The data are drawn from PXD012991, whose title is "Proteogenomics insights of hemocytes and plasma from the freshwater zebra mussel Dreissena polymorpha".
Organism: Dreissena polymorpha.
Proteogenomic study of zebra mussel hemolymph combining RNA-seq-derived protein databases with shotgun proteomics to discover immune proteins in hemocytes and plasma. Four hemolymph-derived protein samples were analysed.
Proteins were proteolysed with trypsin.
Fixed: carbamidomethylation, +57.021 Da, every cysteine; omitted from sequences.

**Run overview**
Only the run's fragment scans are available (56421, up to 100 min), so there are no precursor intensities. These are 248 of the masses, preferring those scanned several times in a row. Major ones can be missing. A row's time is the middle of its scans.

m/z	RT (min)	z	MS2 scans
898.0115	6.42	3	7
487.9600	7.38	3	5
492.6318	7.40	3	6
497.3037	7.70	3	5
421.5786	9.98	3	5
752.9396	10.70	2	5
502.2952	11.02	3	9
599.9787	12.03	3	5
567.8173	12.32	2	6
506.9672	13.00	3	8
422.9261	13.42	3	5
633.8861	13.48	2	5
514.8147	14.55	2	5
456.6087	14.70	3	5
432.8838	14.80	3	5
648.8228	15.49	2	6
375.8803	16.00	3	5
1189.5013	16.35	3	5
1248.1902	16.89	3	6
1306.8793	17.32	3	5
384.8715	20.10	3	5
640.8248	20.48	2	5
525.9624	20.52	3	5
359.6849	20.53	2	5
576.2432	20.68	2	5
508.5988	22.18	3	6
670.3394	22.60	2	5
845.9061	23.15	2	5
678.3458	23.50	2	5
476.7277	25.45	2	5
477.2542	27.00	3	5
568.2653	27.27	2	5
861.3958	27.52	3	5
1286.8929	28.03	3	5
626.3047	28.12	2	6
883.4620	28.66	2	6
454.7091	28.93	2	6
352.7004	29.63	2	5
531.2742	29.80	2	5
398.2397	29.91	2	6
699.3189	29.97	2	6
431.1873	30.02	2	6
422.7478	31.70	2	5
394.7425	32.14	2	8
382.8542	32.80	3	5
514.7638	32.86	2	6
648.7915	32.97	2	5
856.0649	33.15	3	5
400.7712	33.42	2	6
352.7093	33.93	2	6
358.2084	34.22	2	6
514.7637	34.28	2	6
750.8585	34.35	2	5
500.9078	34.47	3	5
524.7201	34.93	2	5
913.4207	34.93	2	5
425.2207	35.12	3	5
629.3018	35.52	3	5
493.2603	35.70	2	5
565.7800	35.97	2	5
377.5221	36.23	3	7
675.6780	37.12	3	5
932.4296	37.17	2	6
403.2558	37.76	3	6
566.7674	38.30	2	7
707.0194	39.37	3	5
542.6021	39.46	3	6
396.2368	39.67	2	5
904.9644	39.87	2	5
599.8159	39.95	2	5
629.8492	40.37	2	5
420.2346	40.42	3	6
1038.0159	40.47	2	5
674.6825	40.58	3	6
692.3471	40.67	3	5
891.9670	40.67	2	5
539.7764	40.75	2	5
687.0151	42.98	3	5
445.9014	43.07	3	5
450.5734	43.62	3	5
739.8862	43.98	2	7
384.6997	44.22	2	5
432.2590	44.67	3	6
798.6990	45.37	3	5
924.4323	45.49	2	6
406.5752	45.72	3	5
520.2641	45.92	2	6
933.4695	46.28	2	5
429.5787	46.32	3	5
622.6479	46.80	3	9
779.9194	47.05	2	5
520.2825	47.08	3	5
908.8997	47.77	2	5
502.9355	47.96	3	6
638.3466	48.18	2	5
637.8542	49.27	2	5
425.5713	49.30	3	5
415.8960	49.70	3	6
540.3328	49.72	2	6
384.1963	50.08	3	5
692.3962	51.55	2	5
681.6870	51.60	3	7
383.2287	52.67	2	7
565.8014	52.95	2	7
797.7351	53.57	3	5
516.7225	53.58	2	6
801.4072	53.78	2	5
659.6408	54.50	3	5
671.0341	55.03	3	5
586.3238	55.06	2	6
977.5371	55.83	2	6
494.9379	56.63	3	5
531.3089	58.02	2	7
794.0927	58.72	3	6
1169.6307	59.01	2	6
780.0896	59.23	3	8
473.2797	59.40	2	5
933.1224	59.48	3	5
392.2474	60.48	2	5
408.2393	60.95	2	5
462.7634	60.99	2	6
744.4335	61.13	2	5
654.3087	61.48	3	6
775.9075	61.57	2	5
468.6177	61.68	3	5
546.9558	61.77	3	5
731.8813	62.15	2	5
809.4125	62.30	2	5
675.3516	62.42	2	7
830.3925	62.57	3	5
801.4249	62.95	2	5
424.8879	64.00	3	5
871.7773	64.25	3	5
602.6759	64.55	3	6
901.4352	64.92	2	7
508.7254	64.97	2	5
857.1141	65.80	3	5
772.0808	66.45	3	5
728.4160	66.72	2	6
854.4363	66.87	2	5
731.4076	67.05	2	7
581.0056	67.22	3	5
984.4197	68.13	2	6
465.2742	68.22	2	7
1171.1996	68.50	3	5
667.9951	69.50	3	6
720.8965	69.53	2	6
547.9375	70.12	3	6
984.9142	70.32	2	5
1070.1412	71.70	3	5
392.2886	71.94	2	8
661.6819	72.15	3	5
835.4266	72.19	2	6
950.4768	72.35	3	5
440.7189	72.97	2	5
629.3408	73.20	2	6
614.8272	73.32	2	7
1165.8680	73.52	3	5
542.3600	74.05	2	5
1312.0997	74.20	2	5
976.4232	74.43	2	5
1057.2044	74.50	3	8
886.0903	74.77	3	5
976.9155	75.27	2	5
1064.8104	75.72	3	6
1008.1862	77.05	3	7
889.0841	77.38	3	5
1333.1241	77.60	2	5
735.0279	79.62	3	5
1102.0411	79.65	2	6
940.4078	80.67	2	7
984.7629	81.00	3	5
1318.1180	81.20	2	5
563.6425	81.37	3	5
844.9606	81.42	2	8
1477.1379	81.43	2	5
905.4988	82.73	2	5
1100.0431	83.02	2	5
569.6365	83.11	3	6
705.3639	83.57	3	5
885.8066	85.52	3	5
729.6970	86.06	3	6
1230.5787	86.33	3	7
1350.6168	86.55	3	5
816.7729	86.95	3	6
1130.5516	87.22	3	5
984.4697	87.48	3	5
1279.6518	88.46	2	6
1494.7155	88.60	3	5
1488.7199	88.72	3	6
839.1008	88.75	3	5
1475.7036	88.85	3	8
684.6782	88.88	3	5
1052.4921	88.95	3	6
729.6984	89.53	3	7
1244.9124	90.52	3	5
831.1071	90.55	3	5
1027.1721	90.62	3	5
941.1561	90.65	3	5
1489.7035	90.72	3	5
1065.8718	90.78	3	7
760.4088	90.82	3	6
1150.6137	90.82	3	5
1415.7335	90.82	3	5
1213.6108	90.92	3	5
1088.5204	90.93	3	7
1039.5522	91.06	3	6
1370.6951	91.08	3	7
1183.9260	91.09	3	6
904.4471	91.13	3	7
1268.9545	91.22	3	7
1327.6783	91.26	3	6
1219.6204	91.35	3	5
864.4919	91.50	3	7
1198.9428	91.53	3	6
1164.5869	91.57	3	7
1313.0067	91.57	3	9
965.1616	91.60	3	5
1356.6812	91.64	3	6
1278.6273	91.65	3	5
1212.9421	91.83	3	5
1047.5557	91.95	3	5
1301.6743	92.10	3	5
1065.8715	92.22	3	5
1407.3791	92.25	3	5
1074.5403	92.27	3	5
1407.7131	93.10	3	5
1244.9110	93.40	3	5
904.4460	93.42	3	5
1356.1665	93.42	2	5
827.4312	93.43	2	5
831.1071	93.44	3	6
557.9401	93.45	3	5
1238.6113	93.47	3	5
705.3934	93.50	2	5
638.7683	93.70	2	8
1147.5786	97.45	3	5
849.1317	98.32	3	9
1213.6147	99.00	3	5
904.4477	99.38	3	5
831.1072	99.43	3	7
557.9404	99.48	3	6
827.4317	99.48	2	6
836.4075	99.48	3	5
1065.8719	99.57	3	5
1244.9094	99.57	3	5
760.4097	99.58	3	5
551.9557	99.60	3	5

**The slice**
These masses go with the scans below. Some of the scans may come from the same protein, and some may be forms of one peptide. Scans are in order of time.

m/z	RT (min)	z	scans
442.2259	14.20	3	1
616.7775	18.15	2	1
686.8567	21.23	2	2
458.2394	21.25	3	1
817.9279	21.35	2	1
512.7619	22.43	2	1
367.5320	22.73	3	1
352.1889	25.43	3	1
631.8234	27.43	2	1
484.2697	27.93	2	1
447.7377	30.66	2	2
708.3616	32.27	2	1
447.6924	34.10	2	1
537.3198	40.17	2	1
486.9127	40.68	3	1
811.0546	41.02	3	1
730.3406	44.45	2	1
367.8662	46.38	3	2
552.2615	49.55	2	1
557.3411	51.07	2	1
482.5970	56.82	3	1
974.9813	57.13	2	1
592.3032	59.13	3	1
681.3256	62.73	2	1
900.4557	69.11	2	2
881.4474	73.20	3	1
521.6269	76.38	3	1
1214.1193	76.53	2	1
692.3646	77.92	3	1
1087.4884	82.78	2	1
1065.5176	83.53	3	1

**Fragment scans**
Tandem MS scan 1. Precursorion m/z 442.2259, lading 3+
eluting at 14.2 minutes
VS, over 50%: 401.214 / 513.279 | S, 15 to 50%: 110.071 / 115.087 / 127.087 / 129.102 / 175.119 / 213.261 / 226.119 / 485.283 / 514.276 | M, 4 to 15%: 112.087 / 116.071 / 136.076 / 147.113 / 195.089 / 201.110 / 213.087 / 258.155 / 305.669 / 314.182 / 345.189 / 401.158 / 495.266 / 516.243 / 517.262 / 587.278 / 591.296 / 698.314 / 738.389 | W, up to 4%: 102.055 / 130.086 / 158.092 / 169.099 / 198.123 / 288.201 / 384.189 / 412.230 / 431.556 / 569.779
Best match: TSRPAPQADPER - 99%
Protein: non-specific serine/threonine protein kinase (DPMN_129770, A0A9D4K0U8)
Marked peaks:
102.06,immonium E
112.09,immonium R-NH3
158.09,y1-NH3
169.10,internal PA
175.12,y1
198.12,internal PQ-CO
201.11,y3^2
213.09,internal DP
226.12,internal PQ
305.67,b6^2
345.19,b3
384.19,y3-NH3
401.21,y3
412.23,internal SRPA
485.28,a5
495.27,b5-H2O
513.28,b5
516.24,y4
587.28,y5
698.31,y6-NH3
738.39,b7

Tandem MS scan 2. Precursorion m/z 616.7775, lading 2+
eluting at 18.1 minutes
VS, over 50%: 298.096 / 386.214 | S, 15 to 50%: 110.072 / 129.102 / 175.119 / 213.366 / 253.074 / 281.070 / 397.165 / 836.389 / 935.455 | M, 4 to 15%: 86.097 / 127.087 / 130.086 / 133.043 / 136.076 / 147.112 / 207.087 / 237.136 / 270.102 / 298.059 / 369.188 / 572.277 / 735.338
Best match: CHVTYADPNR - 99%
Protein: Metalloendopeptidase (DPMN_149958, A0A9D4FCS7)
Marked peaks:
110.07,immonium H
133.04,a1
136.08,immonium Y
175.12,y1
237.14,internal HV
270.10,a2
298.10,b2
369.19,y3-NH3
386.21,y3
397.17,b3
572.28,y5
735.34,y6
836.39,y7
935.46,y8

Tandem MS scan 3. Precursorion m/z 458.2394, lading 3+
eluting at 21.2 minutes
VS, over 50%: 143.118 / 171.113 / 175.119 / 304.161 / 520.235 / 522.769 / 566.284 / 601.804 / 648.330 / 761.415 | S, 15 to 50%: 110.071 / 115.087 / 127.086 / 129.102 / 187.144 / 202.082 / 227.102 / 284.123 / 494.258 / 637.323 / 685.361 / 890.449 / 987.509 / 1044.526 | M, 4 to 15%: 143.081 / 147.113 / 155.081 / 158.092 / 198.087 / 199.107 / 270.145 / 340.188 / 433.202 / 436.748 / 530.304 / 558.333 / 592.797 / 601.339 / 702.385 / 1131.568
Best match: VAASGPELKSEER - 99%
Protein: 14-3-3 domain-containing protein (DPMN_062437, A0A9D4C8W1)
Marked peaks:
115.09,internal AA-CO
127.09,internal GP-CO
143.08,internal AA
143.12,a2
155.08,internal GP
158.09,y1-NH3
171.11,b2
175.12,y1
199.11,internal PE-CO
227.10,internal PE
284.12,internal GPE
304.16,y2
340.19,internal PEL
433.20,y3
494.26,y8^2
520.24,y4
522.77,y9^2
566.28,y10^2
592.80,y11-H2O^2
601.80,y11^2
637.32,y12^2
648.33,y5
761.42,y6
890.45,y7
987.51,y8
1044.53,y9
1131.57,y10

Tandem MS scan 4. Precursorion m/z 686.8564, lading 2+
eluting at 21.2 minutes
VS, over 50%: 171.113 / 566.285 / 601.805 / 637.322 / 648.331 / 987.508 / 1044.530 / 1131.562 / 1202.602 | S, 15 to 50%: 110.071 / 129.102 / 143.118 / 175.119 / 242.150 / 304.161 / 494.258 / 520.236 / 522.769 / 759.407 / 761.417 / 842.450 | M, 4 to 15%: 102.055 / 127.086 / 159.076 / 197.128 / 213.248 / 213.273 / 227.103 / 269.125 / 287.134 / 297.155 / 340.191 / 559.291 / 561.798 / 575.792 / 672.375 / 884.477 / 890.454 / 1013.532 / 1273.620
Same neutral mass as scan 3, in a different charge state and at about the same time. Recurring here: that scan's y8, y8^2, y9, y9^2, y10, y10^2, y11^2 and y12^2.
Best match: VAASGPELKSEER - 99%
Protein: 14-3-3 domain-containing protein (DPMN_062437, A0A9D4C8W1)
Marked peaks:
102.06,immonium E
143.12,a2
159.08,internal AS
171.11,b2
175.12,y1
227.10,internal PE
242.15,b3
287.13,y2-NH3
304.16,y2
494.26,y8^2
520.24,y4
522.77,y9^2
566.29,y10^2
601.81,y11^2
637.32,y12^2
648.33,y5
761.42,y6
890.45,y7
987.51,y8
1044.53,y9
1131.56,y10
1202.60,y11

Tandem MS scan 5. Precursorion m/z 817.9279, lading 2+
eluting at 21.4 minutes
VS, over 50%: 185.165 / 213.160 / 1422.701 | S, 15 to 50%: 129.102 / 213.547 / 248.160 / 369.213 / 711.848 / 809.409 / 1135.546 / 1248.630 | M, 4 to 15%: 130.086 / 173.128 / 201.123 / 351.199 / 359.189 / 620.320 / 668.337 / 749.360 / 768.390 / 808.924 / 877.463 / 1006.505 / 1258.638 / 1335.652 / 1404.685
Best match: VISSIEEKEKDETK - 99%
Protein: 14-3-3 domain-containing protein (DPMN_062437, A0A9D4C8W1)
Marked peaks:
129.10,y1-H2O
130.09,y1-NH3
173.13,internal IS-CO
185.17,a2
201.12,internal IS
213.16,b2
248.16,y2
359.19,y3-H2O
369.21,b4-H2O
620.32,y5
668.34,y11^2
711.85,y12^2
749.36,y6
768.39,y13^2
808.92,parent-H2O^2
809.41,parent-NH3^2
877.46,y7
1006.51,y8
1135.55,y9
1248.63,y10
1258.64,b11
1335.65,y11
1404.69,y12-H2O
1422.70,y12

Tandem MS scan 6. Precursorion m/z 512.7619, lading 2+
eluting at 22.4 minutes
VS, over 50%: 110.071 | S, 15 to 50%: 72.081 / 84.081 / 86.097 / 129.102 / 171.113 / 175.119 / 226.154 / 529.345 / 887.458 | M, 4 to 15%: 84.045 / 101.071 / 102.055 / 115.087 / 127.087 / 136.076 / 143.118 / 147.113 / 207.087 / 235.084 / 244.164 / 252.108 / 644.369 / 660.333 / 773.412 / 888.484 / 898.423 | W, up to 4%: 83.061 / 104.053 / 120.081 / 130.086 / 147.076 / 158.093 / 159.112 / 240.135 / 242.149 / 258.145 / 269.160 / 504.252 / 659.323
Best match: HNEDLQIR - 99%
Protein: SKICH domain-containing protein (DPMN_079721, A0A9D3YPI9)
Marked peaks:
84.05,immonium E-H2O
86.10,immonium L/I
101.07,immonium Q
102.06,immonium E
110.07,immonium H
158.09,y1-NH3
175.12,y1
235.08,b2-NH3
242.15,internal LQ
252.11,b2
504.25,parent-NH3^2
529.35,y4
644.37,y5
773.41,y6
887.46,y7

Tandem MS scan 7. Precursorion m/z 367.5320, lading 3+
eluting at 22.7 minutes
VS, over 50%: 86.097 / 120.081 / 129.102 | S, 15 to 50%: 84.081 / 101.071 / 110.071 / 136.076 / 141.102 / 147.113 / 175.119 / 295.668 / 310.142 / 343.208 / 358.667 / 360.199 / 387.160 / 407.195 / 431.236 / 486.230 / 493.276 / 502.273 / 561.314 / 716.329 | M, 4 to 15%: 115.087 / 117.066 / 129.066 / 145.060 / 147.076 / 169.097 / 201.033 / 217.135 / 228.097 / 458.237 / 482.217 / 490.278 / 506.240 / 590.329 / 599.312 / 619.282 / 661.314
Best match: DRDVIAAANR - 99%
Protein: Uncharacterized protein (DPMN_174090, A0A9D4IG45)
Marked peaks:
86.10,immonium L/I
175.12,y1
360.20,y3
387.16,b3
431.24,y4
458.24,a4
486.23,b4
493.28,y9^2
502.27,y5
599.31,b5

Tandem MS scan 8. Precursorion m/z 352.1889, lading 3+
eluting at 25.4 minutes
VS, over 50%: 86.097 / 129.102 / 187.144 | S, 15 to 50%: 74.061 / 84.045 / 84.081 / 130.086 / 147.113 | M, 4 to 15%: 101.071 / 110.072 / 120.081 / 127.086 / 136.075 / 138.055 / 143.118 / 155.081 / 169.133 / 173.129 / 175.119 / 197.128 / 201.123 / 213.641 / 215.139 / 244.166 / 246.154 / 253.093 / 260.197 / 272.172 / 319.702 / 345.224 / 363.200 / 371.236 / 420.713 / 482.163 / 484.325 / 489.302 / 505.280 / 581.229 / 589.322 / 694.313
Best match: TLDHDNVLK - 99%
Protein: non-specific serine/threonine protein kinase (DPMN_129770, A0A9D4K0U8)
Marked peaks:
74.06,y1^2
84.08,immonium K-NH3
86.10,immonium L/I
110.07,immonium H
129.10,y1-H2O
130.09,y1-NH3
147.11,y1
187.14,a2
197.13,b2-H2O
215.14,b2
253.09,internal DH
260.20,y2
363.20,y6^2
420.71,y7^2
482.16,internal DHDN

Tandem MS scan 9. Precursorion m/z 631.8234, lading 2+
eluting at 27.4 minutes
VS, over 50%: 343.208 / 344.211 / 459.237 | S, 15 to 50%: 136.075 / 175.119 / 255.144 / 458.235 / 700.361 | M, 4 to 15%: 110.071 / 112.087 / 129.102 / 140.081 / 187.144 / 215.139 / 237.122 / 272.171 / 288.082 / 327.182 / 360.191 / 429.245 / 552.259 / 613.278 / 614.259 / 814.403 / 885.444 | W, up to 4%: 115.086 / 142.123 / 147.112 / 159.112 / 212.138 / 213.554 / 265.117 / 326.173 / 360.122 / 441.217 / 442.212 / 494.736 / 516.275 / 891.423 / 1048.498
Best match: ITYANPSSPNAK - 90%
Protein: Metalloendopeptidase (DPMN_149958, A0A9D4FCS7)
Marked peaks:
129.10,y1-H2O
136.08,immonium Y
147.11,y1
187.14,a2
215.14,b2
360.19,b3-H2O
429.25,y4
516.28,y5
700.36,y7
814.40,y8
885.44,y9
1048.50,y10

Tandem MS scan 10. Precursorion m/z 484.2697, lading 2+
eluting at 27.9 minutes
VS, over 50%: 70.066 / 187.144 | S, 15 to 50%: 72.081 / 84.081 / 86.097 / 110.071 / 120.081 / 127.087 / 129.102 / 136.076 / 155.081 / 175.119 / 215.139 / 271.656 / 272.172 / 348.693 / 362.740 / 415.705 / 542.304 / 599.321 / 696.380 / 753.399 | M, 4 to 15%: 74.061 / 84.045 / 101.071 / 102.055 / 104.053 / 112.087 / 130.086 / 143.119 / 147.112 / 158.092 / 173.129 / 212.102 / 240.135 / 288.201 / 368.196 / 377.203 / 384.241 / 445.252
Best match: TLGPGPGVNR - 99%
Protein: CWH43-like N-terminal domain-containing protein (DPMN_053590, A0A9D4CMX1)
Marked peaks:
70.07,immonium P
72.08,immonium V
74.06,a1
86.10,immonium L/I
112.09,immonium R-NH3
127.09,internal GP-CO
155.08,internal GP
158.09,y1-NH3
175.12,y1
187.14,a2
212.10,internal GPG
215.14,b2
271.66,y5^2
348.69,y7^2
368.20,internal PGVN
377.20,y8^2
445.25,y4
542.30,y5
599.32,y6
696.38,y7
753.40,y8

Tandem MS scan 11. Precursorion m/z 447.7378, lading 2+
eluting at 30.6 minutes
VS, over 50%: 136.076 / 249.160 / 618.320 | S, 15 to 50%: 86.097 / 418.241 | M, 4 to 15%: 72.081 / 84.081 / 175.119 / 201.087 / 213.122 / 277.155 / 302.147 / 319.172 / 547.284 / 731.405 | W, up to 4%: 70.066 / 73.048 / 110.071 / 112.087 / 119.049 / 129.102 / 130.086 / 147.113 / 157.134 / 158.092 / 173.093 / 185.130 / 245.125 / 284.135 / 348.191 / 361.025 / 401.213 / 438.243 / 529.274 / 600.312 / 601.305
Best match: YLAEVGSR - 99%
Protein: 14-3-3 domain-containing protein (DPMN_062437, A0A9D4C8W1)
Marked peaks:
72.08,immonium V
86.10,immonium L/I
112.09,immonium R-NH3
136.08,immonium Y
157.13,internal LA-CO
158.09,y1-NH3
173.09,internal AE-CO
175.12,y1
185.13,internal LA
201.09,internal AE
245.13,y2-NH3
249.16,a2
277.16,b2
302.15,y3-NH3
319.17,y3
348.19,b3
401.21,y4-NH3
418.24,y4
529.27,y5-H2O
547.28,y5
600.31,y6-H2O
618.32,y6
731.41,y7

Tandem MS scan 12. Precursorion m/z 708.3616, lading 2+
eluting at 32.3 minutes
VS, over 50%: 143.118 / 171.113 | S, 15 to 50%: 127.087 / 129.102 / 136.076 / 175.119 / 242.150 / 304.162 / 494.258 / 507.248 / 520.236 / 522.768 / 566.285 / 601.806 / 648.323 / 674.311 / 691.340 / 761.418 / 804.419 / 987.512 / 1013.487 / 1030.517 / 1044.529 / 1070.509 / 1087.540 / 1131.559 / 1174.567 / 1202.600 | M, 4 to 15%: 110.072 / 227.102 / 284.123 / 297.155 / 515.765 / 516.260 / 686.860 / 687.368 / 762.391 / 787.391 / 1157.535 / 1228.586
Best match: no confident match

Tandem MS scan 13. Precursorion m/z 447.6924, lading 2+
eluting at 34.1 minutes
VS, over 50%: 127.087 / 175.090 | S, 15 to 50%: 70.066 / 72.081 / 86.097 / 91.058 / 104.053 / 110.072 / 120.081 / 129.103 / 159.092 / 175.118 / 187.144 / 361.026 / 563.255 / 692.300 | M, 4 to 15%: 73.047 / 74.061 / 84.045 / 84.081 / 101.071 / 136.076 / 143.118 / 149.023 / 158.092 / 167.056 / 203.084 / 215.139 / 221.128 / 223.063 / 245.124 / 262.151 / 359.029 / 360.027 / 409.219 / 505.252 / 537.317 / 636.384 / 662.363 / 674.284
Best match: AMEDWSR - 95%
Protein: Metalloendopeptidase (DPMN_149958, A0A9D4FCS7)
Marked peaks:
84.05,immonium E-H2O
104.05,immonium M
158.09,y1-NH3
159.09,immonium W
175.09,a2
175.12,y1
203.08,b2
245.12,y2-NH3
262.15,y2
563.26,y4
674.28,y5-H2O
692.30,y5

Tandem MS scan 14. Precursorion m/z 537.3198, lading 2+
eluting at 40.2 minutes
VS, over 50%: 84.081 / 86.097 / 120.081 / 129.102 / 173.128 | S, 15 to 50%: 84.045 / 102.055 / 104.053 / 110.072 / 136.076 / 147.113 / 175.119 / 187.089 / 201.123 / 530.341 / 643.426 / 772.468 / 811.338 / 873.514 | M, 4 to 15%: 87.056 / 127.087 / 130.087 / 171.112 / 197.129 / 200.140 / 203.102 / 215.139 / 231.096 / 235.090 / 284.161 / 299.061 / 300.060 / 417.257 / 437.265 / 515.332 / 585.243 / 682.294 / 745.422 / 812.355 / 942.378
Best match: SLTELINRK - 99%
Protein: SLIT-ROBO Rho GTPase activating protein (DPMN_005058, A0A9D4MPM5)
Marked peaks:
84.05,immonium E-H2O
84.08,immonium K-NH3
86.10,immonium L/I
87.06,immonium N
102.06,immonium E
129.10,y1-H2O
130.09,y1-NH3
147.11,y1
173.13,a2
197.13,internal LT-H2O
201.12,b2
203.10,internal TE-CO
215.14,internal LT
231.10,internal TE
284.16,b3-H2O
417.26,y3
437.27,y7^2
530.34,y4
643.43,y5
772.47,y6
873.51,y7

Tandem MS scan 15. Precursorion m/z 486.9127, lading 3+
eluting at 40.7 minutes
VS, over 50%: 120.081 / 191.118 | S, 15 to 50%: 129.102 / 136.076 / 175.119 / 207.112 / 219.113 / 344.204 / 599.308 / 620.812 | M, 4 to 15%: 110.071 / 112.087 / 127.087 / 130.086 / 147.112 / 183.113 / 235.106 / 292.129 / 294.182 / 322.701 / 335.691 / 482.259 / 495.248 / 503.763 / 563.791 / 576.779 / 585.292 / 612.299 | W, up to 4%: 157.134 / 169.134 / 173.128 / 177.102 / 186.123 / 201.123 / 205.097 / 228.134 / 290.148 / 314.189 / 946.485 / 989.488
Best match: AFAYGFDQGK(+43.01)RR - 30%
Protein: Metalloendopeptidase (DPMN_149958, A0A9D4FCS7), if the peptide is right
Marked peaks:
112.09,immonium R-NH3
120.08,immonium F
136.08,immonium Y
175.12,y1
177.10,internal GF-CO
191.12,a2
205.10,internal GF
207.11,internal AY-CO
219.11,b2
235.11,internal AY
290.15,b3
292.13,internal AYG
335.69,y5-NH3^2
344.20,y5^2
495.25,y8-NH3^2
503.76,y8^2
576.78,y9-NH3^2
585.29,y9^2
612.30,y10-NH3^2
620.81,y10^2
989.49,y8-NH3

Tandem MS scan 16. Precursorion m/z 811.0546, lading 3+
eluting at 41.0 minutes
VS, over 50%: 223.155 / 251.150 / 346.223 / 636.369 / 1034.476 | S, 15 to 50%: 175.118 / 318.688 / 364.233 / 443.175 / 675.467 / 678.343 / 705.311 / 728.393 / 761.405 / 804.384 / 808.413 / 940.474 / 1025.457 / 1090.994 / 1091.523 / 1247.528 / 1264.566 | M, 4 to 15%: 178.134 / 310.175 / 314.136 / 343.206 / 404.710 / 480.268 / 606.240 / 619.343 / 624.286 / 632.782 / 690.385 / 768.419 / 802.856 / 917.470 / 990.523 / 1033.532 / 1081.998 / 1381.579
Best match: HLLPSEEYVVPEDDGDHRPAR - 90%
Protein: Acetyl-coenzyme A synthetase (DPMN_081476, A0A9D3Y8W3)
Marked peaks:
175.12,y1
223.16,a2
251.15,b2
310.18,y5-NH3^2
318.69,y5^2
343.21,y3
346.22,b3-H2O
364.23,b3
404.71,y7^2
443.18,internal PSEE
606.24,internal PSEEY
619.34,y5-NH3
632.78,y11^2
636.37,y5
804.38,y14-H2O^2
808.41,y7
1025.46,y18-H2O^2
1034.48,y18^2
1082.00,y19-H2O^2
1090.99,y19^2
1247.53,y11-NH3
1264.57,y11

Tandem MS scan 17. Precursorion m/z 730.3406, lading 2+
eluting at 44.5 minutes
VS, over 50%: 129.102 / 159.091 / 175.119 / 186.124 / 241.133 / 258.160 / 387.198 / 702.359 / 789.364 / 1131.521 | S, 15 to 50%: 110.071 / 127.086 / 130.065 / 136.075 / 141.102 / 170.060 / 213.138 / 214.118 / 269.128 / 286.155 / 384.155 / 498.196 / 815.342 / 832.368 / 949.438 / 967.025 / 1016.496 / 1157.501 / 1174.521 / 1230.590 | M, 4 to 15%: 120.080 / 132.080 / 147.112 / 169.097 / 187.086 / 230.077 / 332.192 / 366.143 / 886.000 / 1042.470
Best match: WVDNINCK(+43.01)PDR - 35%
Protein: Metalloendopeptidase (DPMN_149958, A0A9D4FCS7), if the peptide is right
Marked peaks:
159.09,immonium W
175.12,y1
258.16,a2
286.16,b2
387.20,y3
498.20,b4-NH3
815.34,y6-NH3
832.37,y6
1042.47,y8-NH3
1157.50,y9-NH3
1174.52,y9

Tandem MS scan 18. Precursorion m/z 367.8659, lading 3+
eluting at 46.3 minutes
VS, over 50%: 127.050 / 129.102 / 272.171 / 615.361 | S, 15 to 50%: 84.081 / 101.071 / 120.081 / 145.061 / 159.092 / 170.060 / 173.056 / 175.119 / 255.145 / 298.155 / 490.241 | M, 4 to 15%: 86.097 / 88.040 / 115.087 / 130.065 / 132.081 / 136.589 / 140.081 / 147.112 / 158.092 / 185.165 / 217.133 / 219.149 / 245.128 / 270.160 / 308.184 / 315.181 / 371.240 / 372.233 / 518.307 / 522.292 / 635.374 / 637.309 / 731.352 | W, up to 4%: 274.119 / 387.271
Best match: GDWKPFVPR - 99%
Protein: Metalloendopeptidase (DPMN_149958, A0A9D4FCS7)
Marked peaks:
84.08,immonium K-NH3
88.04,immonium D
120.08,immonium F
136.59,y2^2
145.06,a2
158.09,y1-NH3
159.09,immonium W
173.06,b2
175.12,y1
217.13,internal PF-CO
245.13,internal PF
255.15,y2-NH3
272.17,y2
308.18,y5^2
315.18,internal WK
371.24,y3
372.23,y6^2
518.31,y4
615.36,y5
731.35,b6

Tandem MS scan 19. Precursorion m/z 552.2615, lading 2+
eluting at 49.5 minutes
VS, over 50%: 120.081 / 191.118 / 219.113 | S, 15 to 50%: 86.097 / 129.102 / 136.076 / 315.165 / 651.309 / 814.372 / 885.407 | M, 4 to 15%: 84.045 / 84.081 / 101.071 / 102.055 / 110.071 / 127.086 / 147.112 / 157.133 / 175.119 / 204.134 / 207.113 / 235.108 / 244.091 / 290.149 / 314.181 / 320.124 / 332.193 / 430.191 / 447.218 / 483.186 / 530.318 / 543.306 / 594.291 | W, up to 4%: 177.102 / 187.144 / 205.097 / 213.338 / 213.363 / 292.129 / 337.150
Best match: AFAYGFDQGK - 99%
Protein: Metalloendopeptidase (DPMN_149958, A0A9D4FCS7)
Marked peaks:
84.05,immonium Q-NH3
84.08,immonium K-NH3
101.07,immonium Q
120.08,immonium F
129.10,y1-H2O
136.08,immonium Y
147.11,y1
177.10,internal GF-CO
191.12,a2
204.13,y2
205.10,internal GF
207.11,internal AY-CO
219.11,b2
235.11,internal AY
244.09,internal DQ
290.15,b3
292.13,internal AYG
314.18,y3-H2O
315.17,y3-NH3
320.12,internal GFD
332.19,y3
430.19,y4-NH3
447.22,y4
483.19,internal YGFD
594.29,y5
651.31,y6
814.37,y7
885.41,y8

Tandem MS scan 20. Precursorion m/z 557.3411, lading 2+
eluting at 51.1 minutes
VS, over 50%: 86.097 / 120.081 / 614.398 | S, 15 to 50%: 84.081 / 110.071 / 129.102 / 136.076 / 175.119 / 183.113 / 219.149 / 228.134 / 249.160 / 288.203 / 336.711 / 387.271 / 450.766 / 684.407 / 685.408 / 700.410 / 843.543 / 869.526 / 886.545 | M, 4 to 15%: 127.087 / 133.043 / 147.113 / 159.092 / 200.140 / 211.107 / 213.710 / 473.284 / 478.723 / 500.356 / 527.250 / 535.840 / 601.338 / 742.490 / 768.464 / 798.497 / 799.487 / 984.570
Best match: LNTRLDILR - 30%
Protein: Uncharacterized protein (DPMN_134377, A0A9D4FW41), if the peptide is right
Marked peaks:
86.10,immonium L/I
175.12,y1
200.14,a2
211.11,b2-NH3
228.13,b2
288.20,y2
768.46,y6-NH3
869.53,y7-NH3
886.55,y7

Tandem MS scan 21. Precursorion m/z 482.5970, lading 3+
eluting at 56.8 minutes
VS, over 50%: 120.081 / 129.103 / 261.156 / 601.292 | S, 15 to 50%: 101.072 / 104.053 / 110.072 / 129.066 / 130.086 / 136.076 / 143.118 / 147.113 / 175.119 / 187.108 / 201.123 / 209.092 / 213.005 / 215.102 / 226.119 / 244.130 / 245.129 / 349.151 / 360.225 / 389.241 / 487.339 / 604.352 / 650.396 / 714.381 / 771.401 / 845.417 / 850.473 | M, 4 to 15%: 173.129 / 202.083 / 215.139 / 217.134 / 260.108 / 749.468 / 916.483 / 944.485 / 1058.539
Best match: AGITDRIDPFVNK - 90%
Protein: Serine/threonine protein phosphatase 2A regulatory subunit (DPMN_174582, A0A9D4IH93)
Marked peaks:
101.07,a2
120.08,immonium F
129.07,b2
129.10,y1-H2O
130.09,y1-NH3
147.11,y1
244.13,y2-NH3
261.16,y2
360.23,y3
604.35,y5

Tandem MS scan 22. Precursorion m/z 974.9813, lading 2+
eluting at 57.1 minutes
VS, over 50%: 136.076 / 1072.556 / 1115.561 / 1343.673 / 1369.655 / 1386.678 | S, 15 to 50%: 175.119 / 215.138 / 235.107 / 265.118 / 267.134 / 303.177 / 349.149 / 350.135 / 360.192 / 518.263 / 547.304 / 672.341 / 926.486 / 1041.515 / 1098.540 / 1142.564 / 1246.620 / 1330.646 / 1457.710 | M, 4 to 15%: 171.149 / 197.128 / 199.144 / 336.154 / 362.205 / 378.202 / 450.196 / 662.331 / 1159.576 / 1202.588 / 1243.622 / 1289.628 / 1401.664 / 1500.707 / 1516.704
Compared with scan 9, this peptide measures about 686.32 Da heavier. The peaks in common include that scan's b2. Moved by the same mass: that scan's y4 to 1115.56 (y10 here), y5 to 1202.59 (y11 here), y7 to 1386.68 (y13 here), y8 to 1500.71 (y14 here).
Best match: ITYANPSSPNAK(+43.01)DMLGAR - 85%
Protein: Metalloendopeptidase (DPMN_149958, A0A9D4FCS7)
Marked peaks:
136.08,immonium Y
175.12,y1
197.13,b2-H2O
215.14,b2
235.11,internal YA
265.12,internal TY
303.18,y3
336.15,internal TYA
349.15,internal YAN
360.19,b3-H2O
378.20,b3
450.20,internal TYAN
547.30,y5
662.33,y6
1115.56,y10
1202.59,y11
1289.63,y12
1369.66,y13-NH3
1386.68,y13
1500.71,y14

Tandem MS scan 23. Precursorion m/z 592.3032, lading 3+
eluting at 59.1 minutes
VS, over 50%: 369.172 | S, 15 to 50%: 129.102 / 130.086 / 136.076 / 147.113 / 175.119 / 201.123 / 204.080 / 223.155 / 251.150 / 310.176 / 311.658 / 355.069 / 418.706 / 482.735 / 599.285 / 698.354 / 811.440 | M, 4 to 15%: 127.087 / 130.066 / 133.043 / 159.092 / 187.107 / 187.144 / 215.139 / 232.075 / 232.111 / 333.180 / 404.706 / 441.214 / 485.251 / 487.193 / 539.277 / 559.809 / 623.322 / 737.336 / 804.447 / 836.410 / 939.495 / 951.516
Best match: HLSFHDVQIVSAMYK - 99%
Protein: Metalloendopeptidase (DPMN_149958, A0A9D4FCS7)
Marked peaks:
129.10,y1-H2O
130.09,y1-NH3
136.08,immonium Y
147.11,y1
187.11,internal VS
201.12,internal LS
223.16,a2
251.15,b2
310.18,y2
311.66,b5^2
369.17,b6^2
418.71,b7^2
441.21,y3
482.74,b8^2
485.25,b4
487.19,internal SFHD
539.28,b9^2
599.29,y5
623.32,b11-H2O^2
698.35,y6
737.34,b6
811.44,y7
836.41,b7
939.50,y8

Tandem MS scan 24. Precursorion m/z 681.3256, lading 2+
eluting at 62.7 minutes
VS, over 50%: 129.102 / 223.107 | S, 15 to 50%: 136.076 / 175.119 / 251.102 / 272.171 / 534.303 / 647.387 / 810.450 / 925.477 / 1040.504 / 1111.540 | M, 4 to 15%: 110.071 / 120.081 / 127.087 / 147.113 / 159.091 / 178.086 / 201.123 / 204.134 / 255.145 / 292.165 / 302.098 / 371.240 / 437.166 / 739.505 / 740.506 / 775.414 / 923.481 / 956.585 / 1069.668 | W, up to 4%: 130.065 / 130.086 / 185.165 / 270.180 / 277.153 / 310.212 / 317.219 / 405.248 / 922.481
Best match: SYADDYLYVPR - 99%
Protein: Uncharacterized protein (DPMN_174090, A0A9D4IG45)
Marked peaks:
136.08,immonium Y
175.12,y1
223.11,a2
251.10,b2
255.15,y2-NH3
272.17,y2
277.15,internal YL
302.10,internal ADD
371.24,y3
437.17,b4
534.30,y4
647.39,y5
810.45,y6
925.48,y7
1040.50,y8
1111.54,y9

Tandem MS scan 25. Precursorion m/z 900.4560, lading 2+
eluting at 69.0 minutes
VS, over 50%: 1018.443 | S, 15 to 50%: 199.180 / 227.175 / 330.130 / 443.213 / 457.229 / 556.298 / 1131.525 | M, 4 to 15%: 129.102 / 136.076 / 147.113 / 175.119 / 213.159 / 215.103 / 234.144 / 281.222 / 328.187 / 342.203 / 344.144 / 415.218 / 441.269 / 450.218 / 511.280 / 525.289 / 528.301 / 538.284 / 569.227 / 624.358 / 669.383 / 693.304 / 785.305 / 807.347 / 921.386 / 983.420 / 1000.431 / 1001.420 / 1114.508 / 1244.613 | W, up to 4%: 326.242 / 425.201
Best match: LLDDVLLPNNNETDSK - 99%
Protein: 14-3-3 domain-containing protein (DPMN_062437, A0A9D4C8W1)
Marked peaks:
129.10,y1-H2O
147.11,y1
199.18,a2
213.16,internal VL
215.10,internal DV
227.18,b2
234.14,y2
326.24,internal VLL
328.19,internal DVL
330.13,internal DDV
342.20,b3
344.14,internal LDD
441.27,internal DVLL
443.21,internal LDDV
450.22,y4
457.23,b4
528.30,a5
538.28,b5-H2O
556.30,b5
569.23,internal PNNNE
669.38,b6
693.30,y6
807.35,y7
921.39,y8
1000.43,y9-H2O
1001.42,y9-NH3
1018.44,y9
1114.51,y10-NH3
1131.53,y10
1244.61,y11

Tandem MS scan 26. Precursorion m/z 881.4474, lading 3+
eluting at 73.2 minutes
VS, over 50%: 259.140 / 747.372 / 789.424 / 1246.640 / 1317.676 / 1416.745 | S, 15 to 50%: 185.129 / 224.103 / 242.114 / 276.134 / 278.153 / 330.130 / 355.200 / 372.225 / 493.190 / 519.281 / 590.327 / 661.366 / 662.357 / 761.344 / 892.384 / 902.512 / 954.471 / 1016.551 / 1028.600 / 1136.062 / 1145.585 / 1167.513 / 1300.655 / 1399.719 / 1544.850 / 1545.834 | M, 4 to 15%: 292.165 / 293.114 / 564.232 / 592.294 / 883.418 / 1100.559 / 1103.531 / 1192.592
Best match: SK(+43.01)IAYEEAYKVATENLQATNSIR - 90%
Protein: 14-3-3 domain-containing protein (DPMN_062437, A0A9D4C8W1)
Marked peaks:
185.13,internal IA
242.11,b2-NH3
259.14,b2
292.17,internal YK
293.11,internal YE
330.13,internal EEA
355.20,b3-NH3
372.23,b3
493.19,internal AYEE
590.33,y5
661.37,y6
789.42,y7
902.51,y8
1016.55,y9
1100.56,y19^2
1136.06,y20^2
1145.59,y10
1192.59,y21^2
1246.64,y11
1300.66,y12-NH3
1317.68,y12
1399.72,y13-NH3
1416.75,y13
1544.85,y14

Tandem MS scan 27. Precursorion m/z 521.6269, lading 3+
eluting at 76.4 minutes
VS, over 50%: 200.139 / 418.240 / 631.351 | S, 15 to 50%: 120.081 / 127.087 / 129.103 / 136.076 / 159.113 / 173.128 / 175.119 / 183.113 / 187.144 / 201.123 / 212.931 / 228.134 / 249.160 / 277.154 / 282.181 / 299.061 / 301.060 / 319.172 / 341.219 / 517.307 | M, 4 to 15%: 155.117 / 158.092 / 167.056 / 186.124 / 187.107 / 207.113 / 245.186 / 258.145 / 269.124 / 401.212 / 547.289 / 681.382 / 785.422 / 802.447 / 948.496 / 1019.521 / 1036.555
Best match: NLLSVAYK(+43.01)NVVGSR - 90%
Protein: 14-3-3 domain-containing protein (DPMN_062437, A0A9D4C8W1)
Marked peaks:
136.08,immonium Y
158.09,y1-NH3
159.11,internal SV-CO
173.13,internal LS-CO
175.12,y1
183.11,internal LS-H2O
187.11,internal SV
200.14,a2
201.12,internal LS
228.13,b2
258.15,internal SVA
319.17,y3
341.22,b3
401.21,y4-NH3
418.24,y4
517.31,y5
631.35,y6
785.42,y7-NH3
802.45,y7
948.50,y8-NH3
1019.52,y9-NH3
1036.56,y9

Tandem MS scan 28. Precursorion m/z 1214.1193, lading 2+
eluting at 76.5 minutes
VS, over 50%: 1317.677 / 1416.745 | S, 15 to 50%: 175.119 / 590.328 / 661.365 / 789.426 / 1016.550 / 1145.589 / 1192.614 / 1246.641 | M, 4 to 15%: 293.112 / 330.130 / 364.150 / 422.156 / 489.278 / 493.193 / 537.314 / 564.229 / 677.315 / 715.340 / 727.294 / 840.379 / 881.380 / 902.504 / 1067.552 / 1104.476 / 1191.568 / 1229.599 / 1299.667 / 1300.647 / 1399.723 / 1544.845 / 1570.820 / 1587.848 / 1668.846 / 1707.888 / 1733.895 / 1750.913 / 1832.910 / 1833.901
Relative to scan 26, the neutral mass is about 215.10 Da lighter. The peaks in common include that scan's y6, y7, y8, y9, y10, y11, y12 and y13.
Best match: IAYEEAYK(+43.01)VATENLQATNSIR - 90%
Protein: 14-3-3 domain-containing protein (DPMN_062437, A0A9D4C8W1)
Marked peaks:
175.12,y1
293.11,internal YE
330.13,internal EEA
364.15,internal AYE
422.16,internal YEE
489.28,y4
493.19,internal AYEE
590.33,y5
661.37,y6
677.32,b6
789.43,y7
840.38,b7
902.50,y8
1016.55,y9
1145.59,y10
1246.64,y11
1299.67,y12-H2O
1300.65,y12-NH3
1317.68,y12
1399.72,y13-NH3
1416.75,y13
1570.82,y14-NH3
1587.85,y14
1733.90,y15-NH3
1750.91,y15

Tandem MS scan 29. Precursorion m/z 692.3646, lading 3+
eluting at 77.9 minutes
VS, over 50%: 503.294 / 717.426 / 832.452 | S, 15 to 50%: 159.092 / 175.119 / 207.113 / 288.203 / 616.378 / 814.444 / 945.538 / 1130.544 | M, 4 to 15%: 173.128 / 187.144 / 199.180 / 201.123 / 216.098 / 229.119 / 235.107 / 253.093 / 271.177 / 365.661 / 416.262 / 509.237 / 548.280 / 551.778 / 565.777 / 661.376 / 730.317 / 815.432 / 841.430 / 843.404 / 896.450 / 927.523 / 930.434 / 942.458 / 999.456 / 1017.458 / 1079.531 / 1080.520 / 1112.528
Best match: AYKDHDLSSLLDTLSQIR - 99%
Protein: non-specific serine/threonine protein kinase (DPMN_129770, A0A9D4K0U8)
Marked peaks:
173.13,internal LS-CO
175.12,y1
201.12,internal LS
207.11,a2
216.10,internal SQ
229.12,internal DL
235.11,b2
253.09,internal DH
271.18,y2-NH3
288.20,y2
365.66,b6^2
416.26,y3
503.29,y4
509.24,b9^2
565.78,b10^2
616.38,y5
717.43,y6
730.32,b6
814.44,y7-H2O
815.43,y7-NH3
832.45,y7
843.40,b7
927.52,y8-H2O
930.43,b8
945.54,y8
999.46,b9-H2O
1017.46,b9
1112.53,b10-H2O
1130.54,b10

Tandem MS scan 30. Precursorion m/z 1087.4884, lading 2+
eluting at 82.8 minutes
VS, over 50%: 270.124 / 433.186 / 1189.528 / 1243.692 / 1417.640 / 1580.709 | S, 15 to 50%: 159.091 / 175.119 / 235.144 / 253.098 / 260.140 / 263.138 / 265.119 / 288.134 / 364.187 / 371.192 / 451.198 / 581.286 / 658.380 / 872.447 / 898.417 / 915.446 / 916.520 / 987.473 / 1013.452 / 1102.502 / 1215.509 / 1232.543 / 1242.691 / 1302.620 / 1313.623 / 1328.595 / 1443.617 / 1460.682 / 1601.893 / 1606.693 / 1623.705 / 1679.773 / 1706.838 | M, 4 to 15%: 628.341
Best match: LQ(+0.98)QCCAVFDFMDPVSDLK - 40%; or LQQ(+0.98)CCAVFDFMDPVSDLK - 10%
Protein: Serine/threonine protein phosphatase 2A regulatory subunit (DPMN_174582, A0A9D4IH93), if the peptide is right
Marked peaks, assuming the first:
371.19,b3
658.38,y6
1313.62,y11

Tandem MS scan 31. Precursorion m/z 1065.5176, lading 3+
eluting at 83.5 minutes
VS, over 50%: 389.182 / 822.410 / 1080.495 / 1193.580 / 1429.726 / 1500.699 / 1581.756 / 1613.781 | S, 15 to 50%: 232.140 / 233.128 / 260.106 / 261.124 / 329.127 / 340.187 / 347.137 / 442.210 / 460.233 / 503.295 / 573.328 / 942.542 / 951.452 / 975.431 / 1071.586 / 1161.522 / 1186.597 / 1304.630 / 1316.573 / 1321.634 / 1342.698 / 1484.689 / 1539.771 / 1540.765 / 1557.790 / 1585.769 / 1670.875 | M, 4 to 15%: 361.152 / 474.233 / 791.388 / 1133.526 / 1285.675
Best match: IASESDESRWPLEIPYQIEEGFDASGIR - 90%
Protein: Metalloendopeptidase (DPMN_149958, A0A9D4FCS7)
Marked peaks:
233.13,internal PY-CO
261.12,internal PY
340.19,internal PLE
389.18,internal PYQ
503.30,y5
791.39,y14^2
822.41,y8
951.45,y9
975.43,b9
1080.50,y10
1133.53,a10
1161.52,b10
1193.58,y11
1321.63,y12
1484.69,y13
1500.70,b13
1581.76,y14
1613.78,b14
Probable second peptide in the scan: VCSLIQSGVDEGAQLLLDGR [z=2] - y2 232.14, b2 260.11, b3 347.14, y9 942.54, y10 1071.59, y12 1285.68, y13 1342.70, y14 1429.73, y15 1557.79, y16 1670.88

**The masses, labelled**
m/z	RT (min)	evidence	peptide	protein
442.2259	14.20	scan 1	TSRPAPQADPER	non-specific serine/threonine protein kinase (A0A9D4K0U8)
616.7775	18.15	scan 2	CHVTYADPNR	Metalloendopeptidase (A0A9D4FCS7)
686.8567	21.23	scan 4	VAASGPELKSEER	14-3-3 domain-containing protein (A0A9D4C8W1)
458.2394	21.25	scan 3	VAASGPELKSEER	14-3-3 domain-containing protein (A0A9D4C8W1)
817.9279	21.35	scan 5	VISSIEEKEKDETK	14-3-3 domain-containing protein (A0A9D4C8W1)
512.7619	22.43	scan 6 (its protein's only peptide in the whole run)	HNEDLQIR	SKICH domain-containing protein (A0A9D3YPI9) (rests on one peptide)
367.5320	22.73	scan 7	DRDVIAAANR	Uncharacterized protein (A0A9D4IG45)
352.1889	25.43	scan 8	TLDHDNVLK	non-specific serine/threonine protein kinase (A0A9D4K0U8)
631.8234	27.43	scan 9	ITYANPSSPNAK	Metalloendopeptidase (A0A9D4FCS7)
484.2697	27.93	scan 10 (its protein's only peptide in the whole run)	TLGPGPGVNR	CWH43-like N-terminal domain-containing protein (A0A9D4CMX1) (rests on one peptide)
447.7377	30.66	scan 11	YLAEVGSR	14-3-3 domain-containing protein (A0A9D4C8W1)
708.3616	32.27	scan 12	unknown	-
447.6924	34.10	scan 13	AMEDWSR	Metalloendopeptidase (A0A9D4FCS7)
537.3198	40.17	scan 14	SLTELINRK	SLIT-ROBO Rho GTPase activating protein (A0A9D4MPM5)
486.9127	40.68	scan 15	AFAYGFDQGK(+43.01)RR (only a guess)	Metalloendopeptidase (A0A9D4FCS7), if the peptide is right
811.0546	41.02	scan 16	HLLPSEEYVVPEDDGDHRPAR	Acetyl-coenzyme A synthetase (A0A9D3Y8W3)
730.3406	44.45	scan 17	WVDNINCK(+43.01)PDR (only a guess)	Metalloendopeptidase (A0A9D4FCS7), if the peptide is right
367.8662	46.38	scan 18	GDWKPFVPR	Metalloendopeptidase (A0A9D4FCS7)
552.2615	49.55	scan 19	AFAYGFDQGK	Metalloendopeptidase (A0A9D4FCS7)
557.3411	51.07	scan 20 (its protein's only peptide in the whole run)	LNTRLDILR (only a guess)	Uncharacterized protein (A0A9D4FW41), if the peptide is right (rests on one peptide)
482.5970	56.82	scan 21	AGITDRIDPFVNK	Serine/threonine protein phosphatase 2A regulatory subunit (A0A9D4IH93)
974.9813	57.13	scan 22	ITYANPSSPNAK(+43.01)DMLGAR	Metalloendopeptidase (A0A9D4FCS7)
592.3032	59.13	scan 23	HLSFHDVQIVSAMYK	Metalloendopeptidase (A0A9D4FCS7)
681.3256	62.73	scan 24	SYADDYLYVPR	Uncharacterized protein (A0A9D4IG45)
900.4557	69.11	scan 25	LLDDVLLPNNNETDSK	14-3-3 domain-containing protein (A0A9D4C8W1)
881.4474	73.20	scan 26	SK(+43.01)IAYEEAYKVATENLQATNSIR	14-3-3 domain-containing protein (A0A9D4C8W1)
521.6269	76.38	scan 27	NLLSVAYK(+43.01)NVVGSR	14-3-3 domain-containing protein (A0A9D4C8W1)
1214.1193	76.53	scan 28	IAYEEAYK(+43.01)VATENLQATNSIR	14-3-3 domain-containing protein (A0A9D4C8W1)
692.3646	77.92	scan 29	AYKDHDLSSLLDTLSQIR	non-specific serine/threonine protein kinase (A0A9D4K0U8)
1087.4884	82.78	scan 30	LQ(+0.98)QCCAVFDFMDPVSDLK (only a guess)	Serine/threonine protein phosphatase 2A regulatory subunit (A0A9D4IH93), if the peptide is right
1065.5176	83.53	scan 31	IASESDESRWPLEIPYQIEEGFDASGIR	Metalloendopeptidase (A0A9D4FCS7)

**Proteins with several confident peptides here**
- Scans 1, 8 and 29: 3 peptides of non-specific serine/threonine protein kinase (DPMN_129770, A0A9D4K0U8). These scans cover residues 60-68, 305-322 and 348-359 of its 428 residues.
- Scans 2, 9, 13, 18, 19, 22, 23 and 31: 8 peptides of Metalloendopeptidase (DPMN_149958, A0A9D4FCS7). These scans cover residues 115-121, 620-629, 632-641, 855-882, 1033-1047, 1402-1410 and 1604-1621 of its 1632 residues. Scans 15 and 17 may belong here too.
- Scans 3, 4, 5, 11, 25, 26, 27 and 28: 7 peptides of 14-3-3 domain-containing protein (DPMN_062437, A0A9D4C8W1). These scans cover residues 31-57, 63-76, 101-116, 129-136 and 144-166 of its 237 residues.
- Scans 7 and 24: 2 peptides of Uncharacterized protein (DPMN_174090, A0A9D4IG45). These scans cover residues 31-41 and 87-96 of its 308 residues.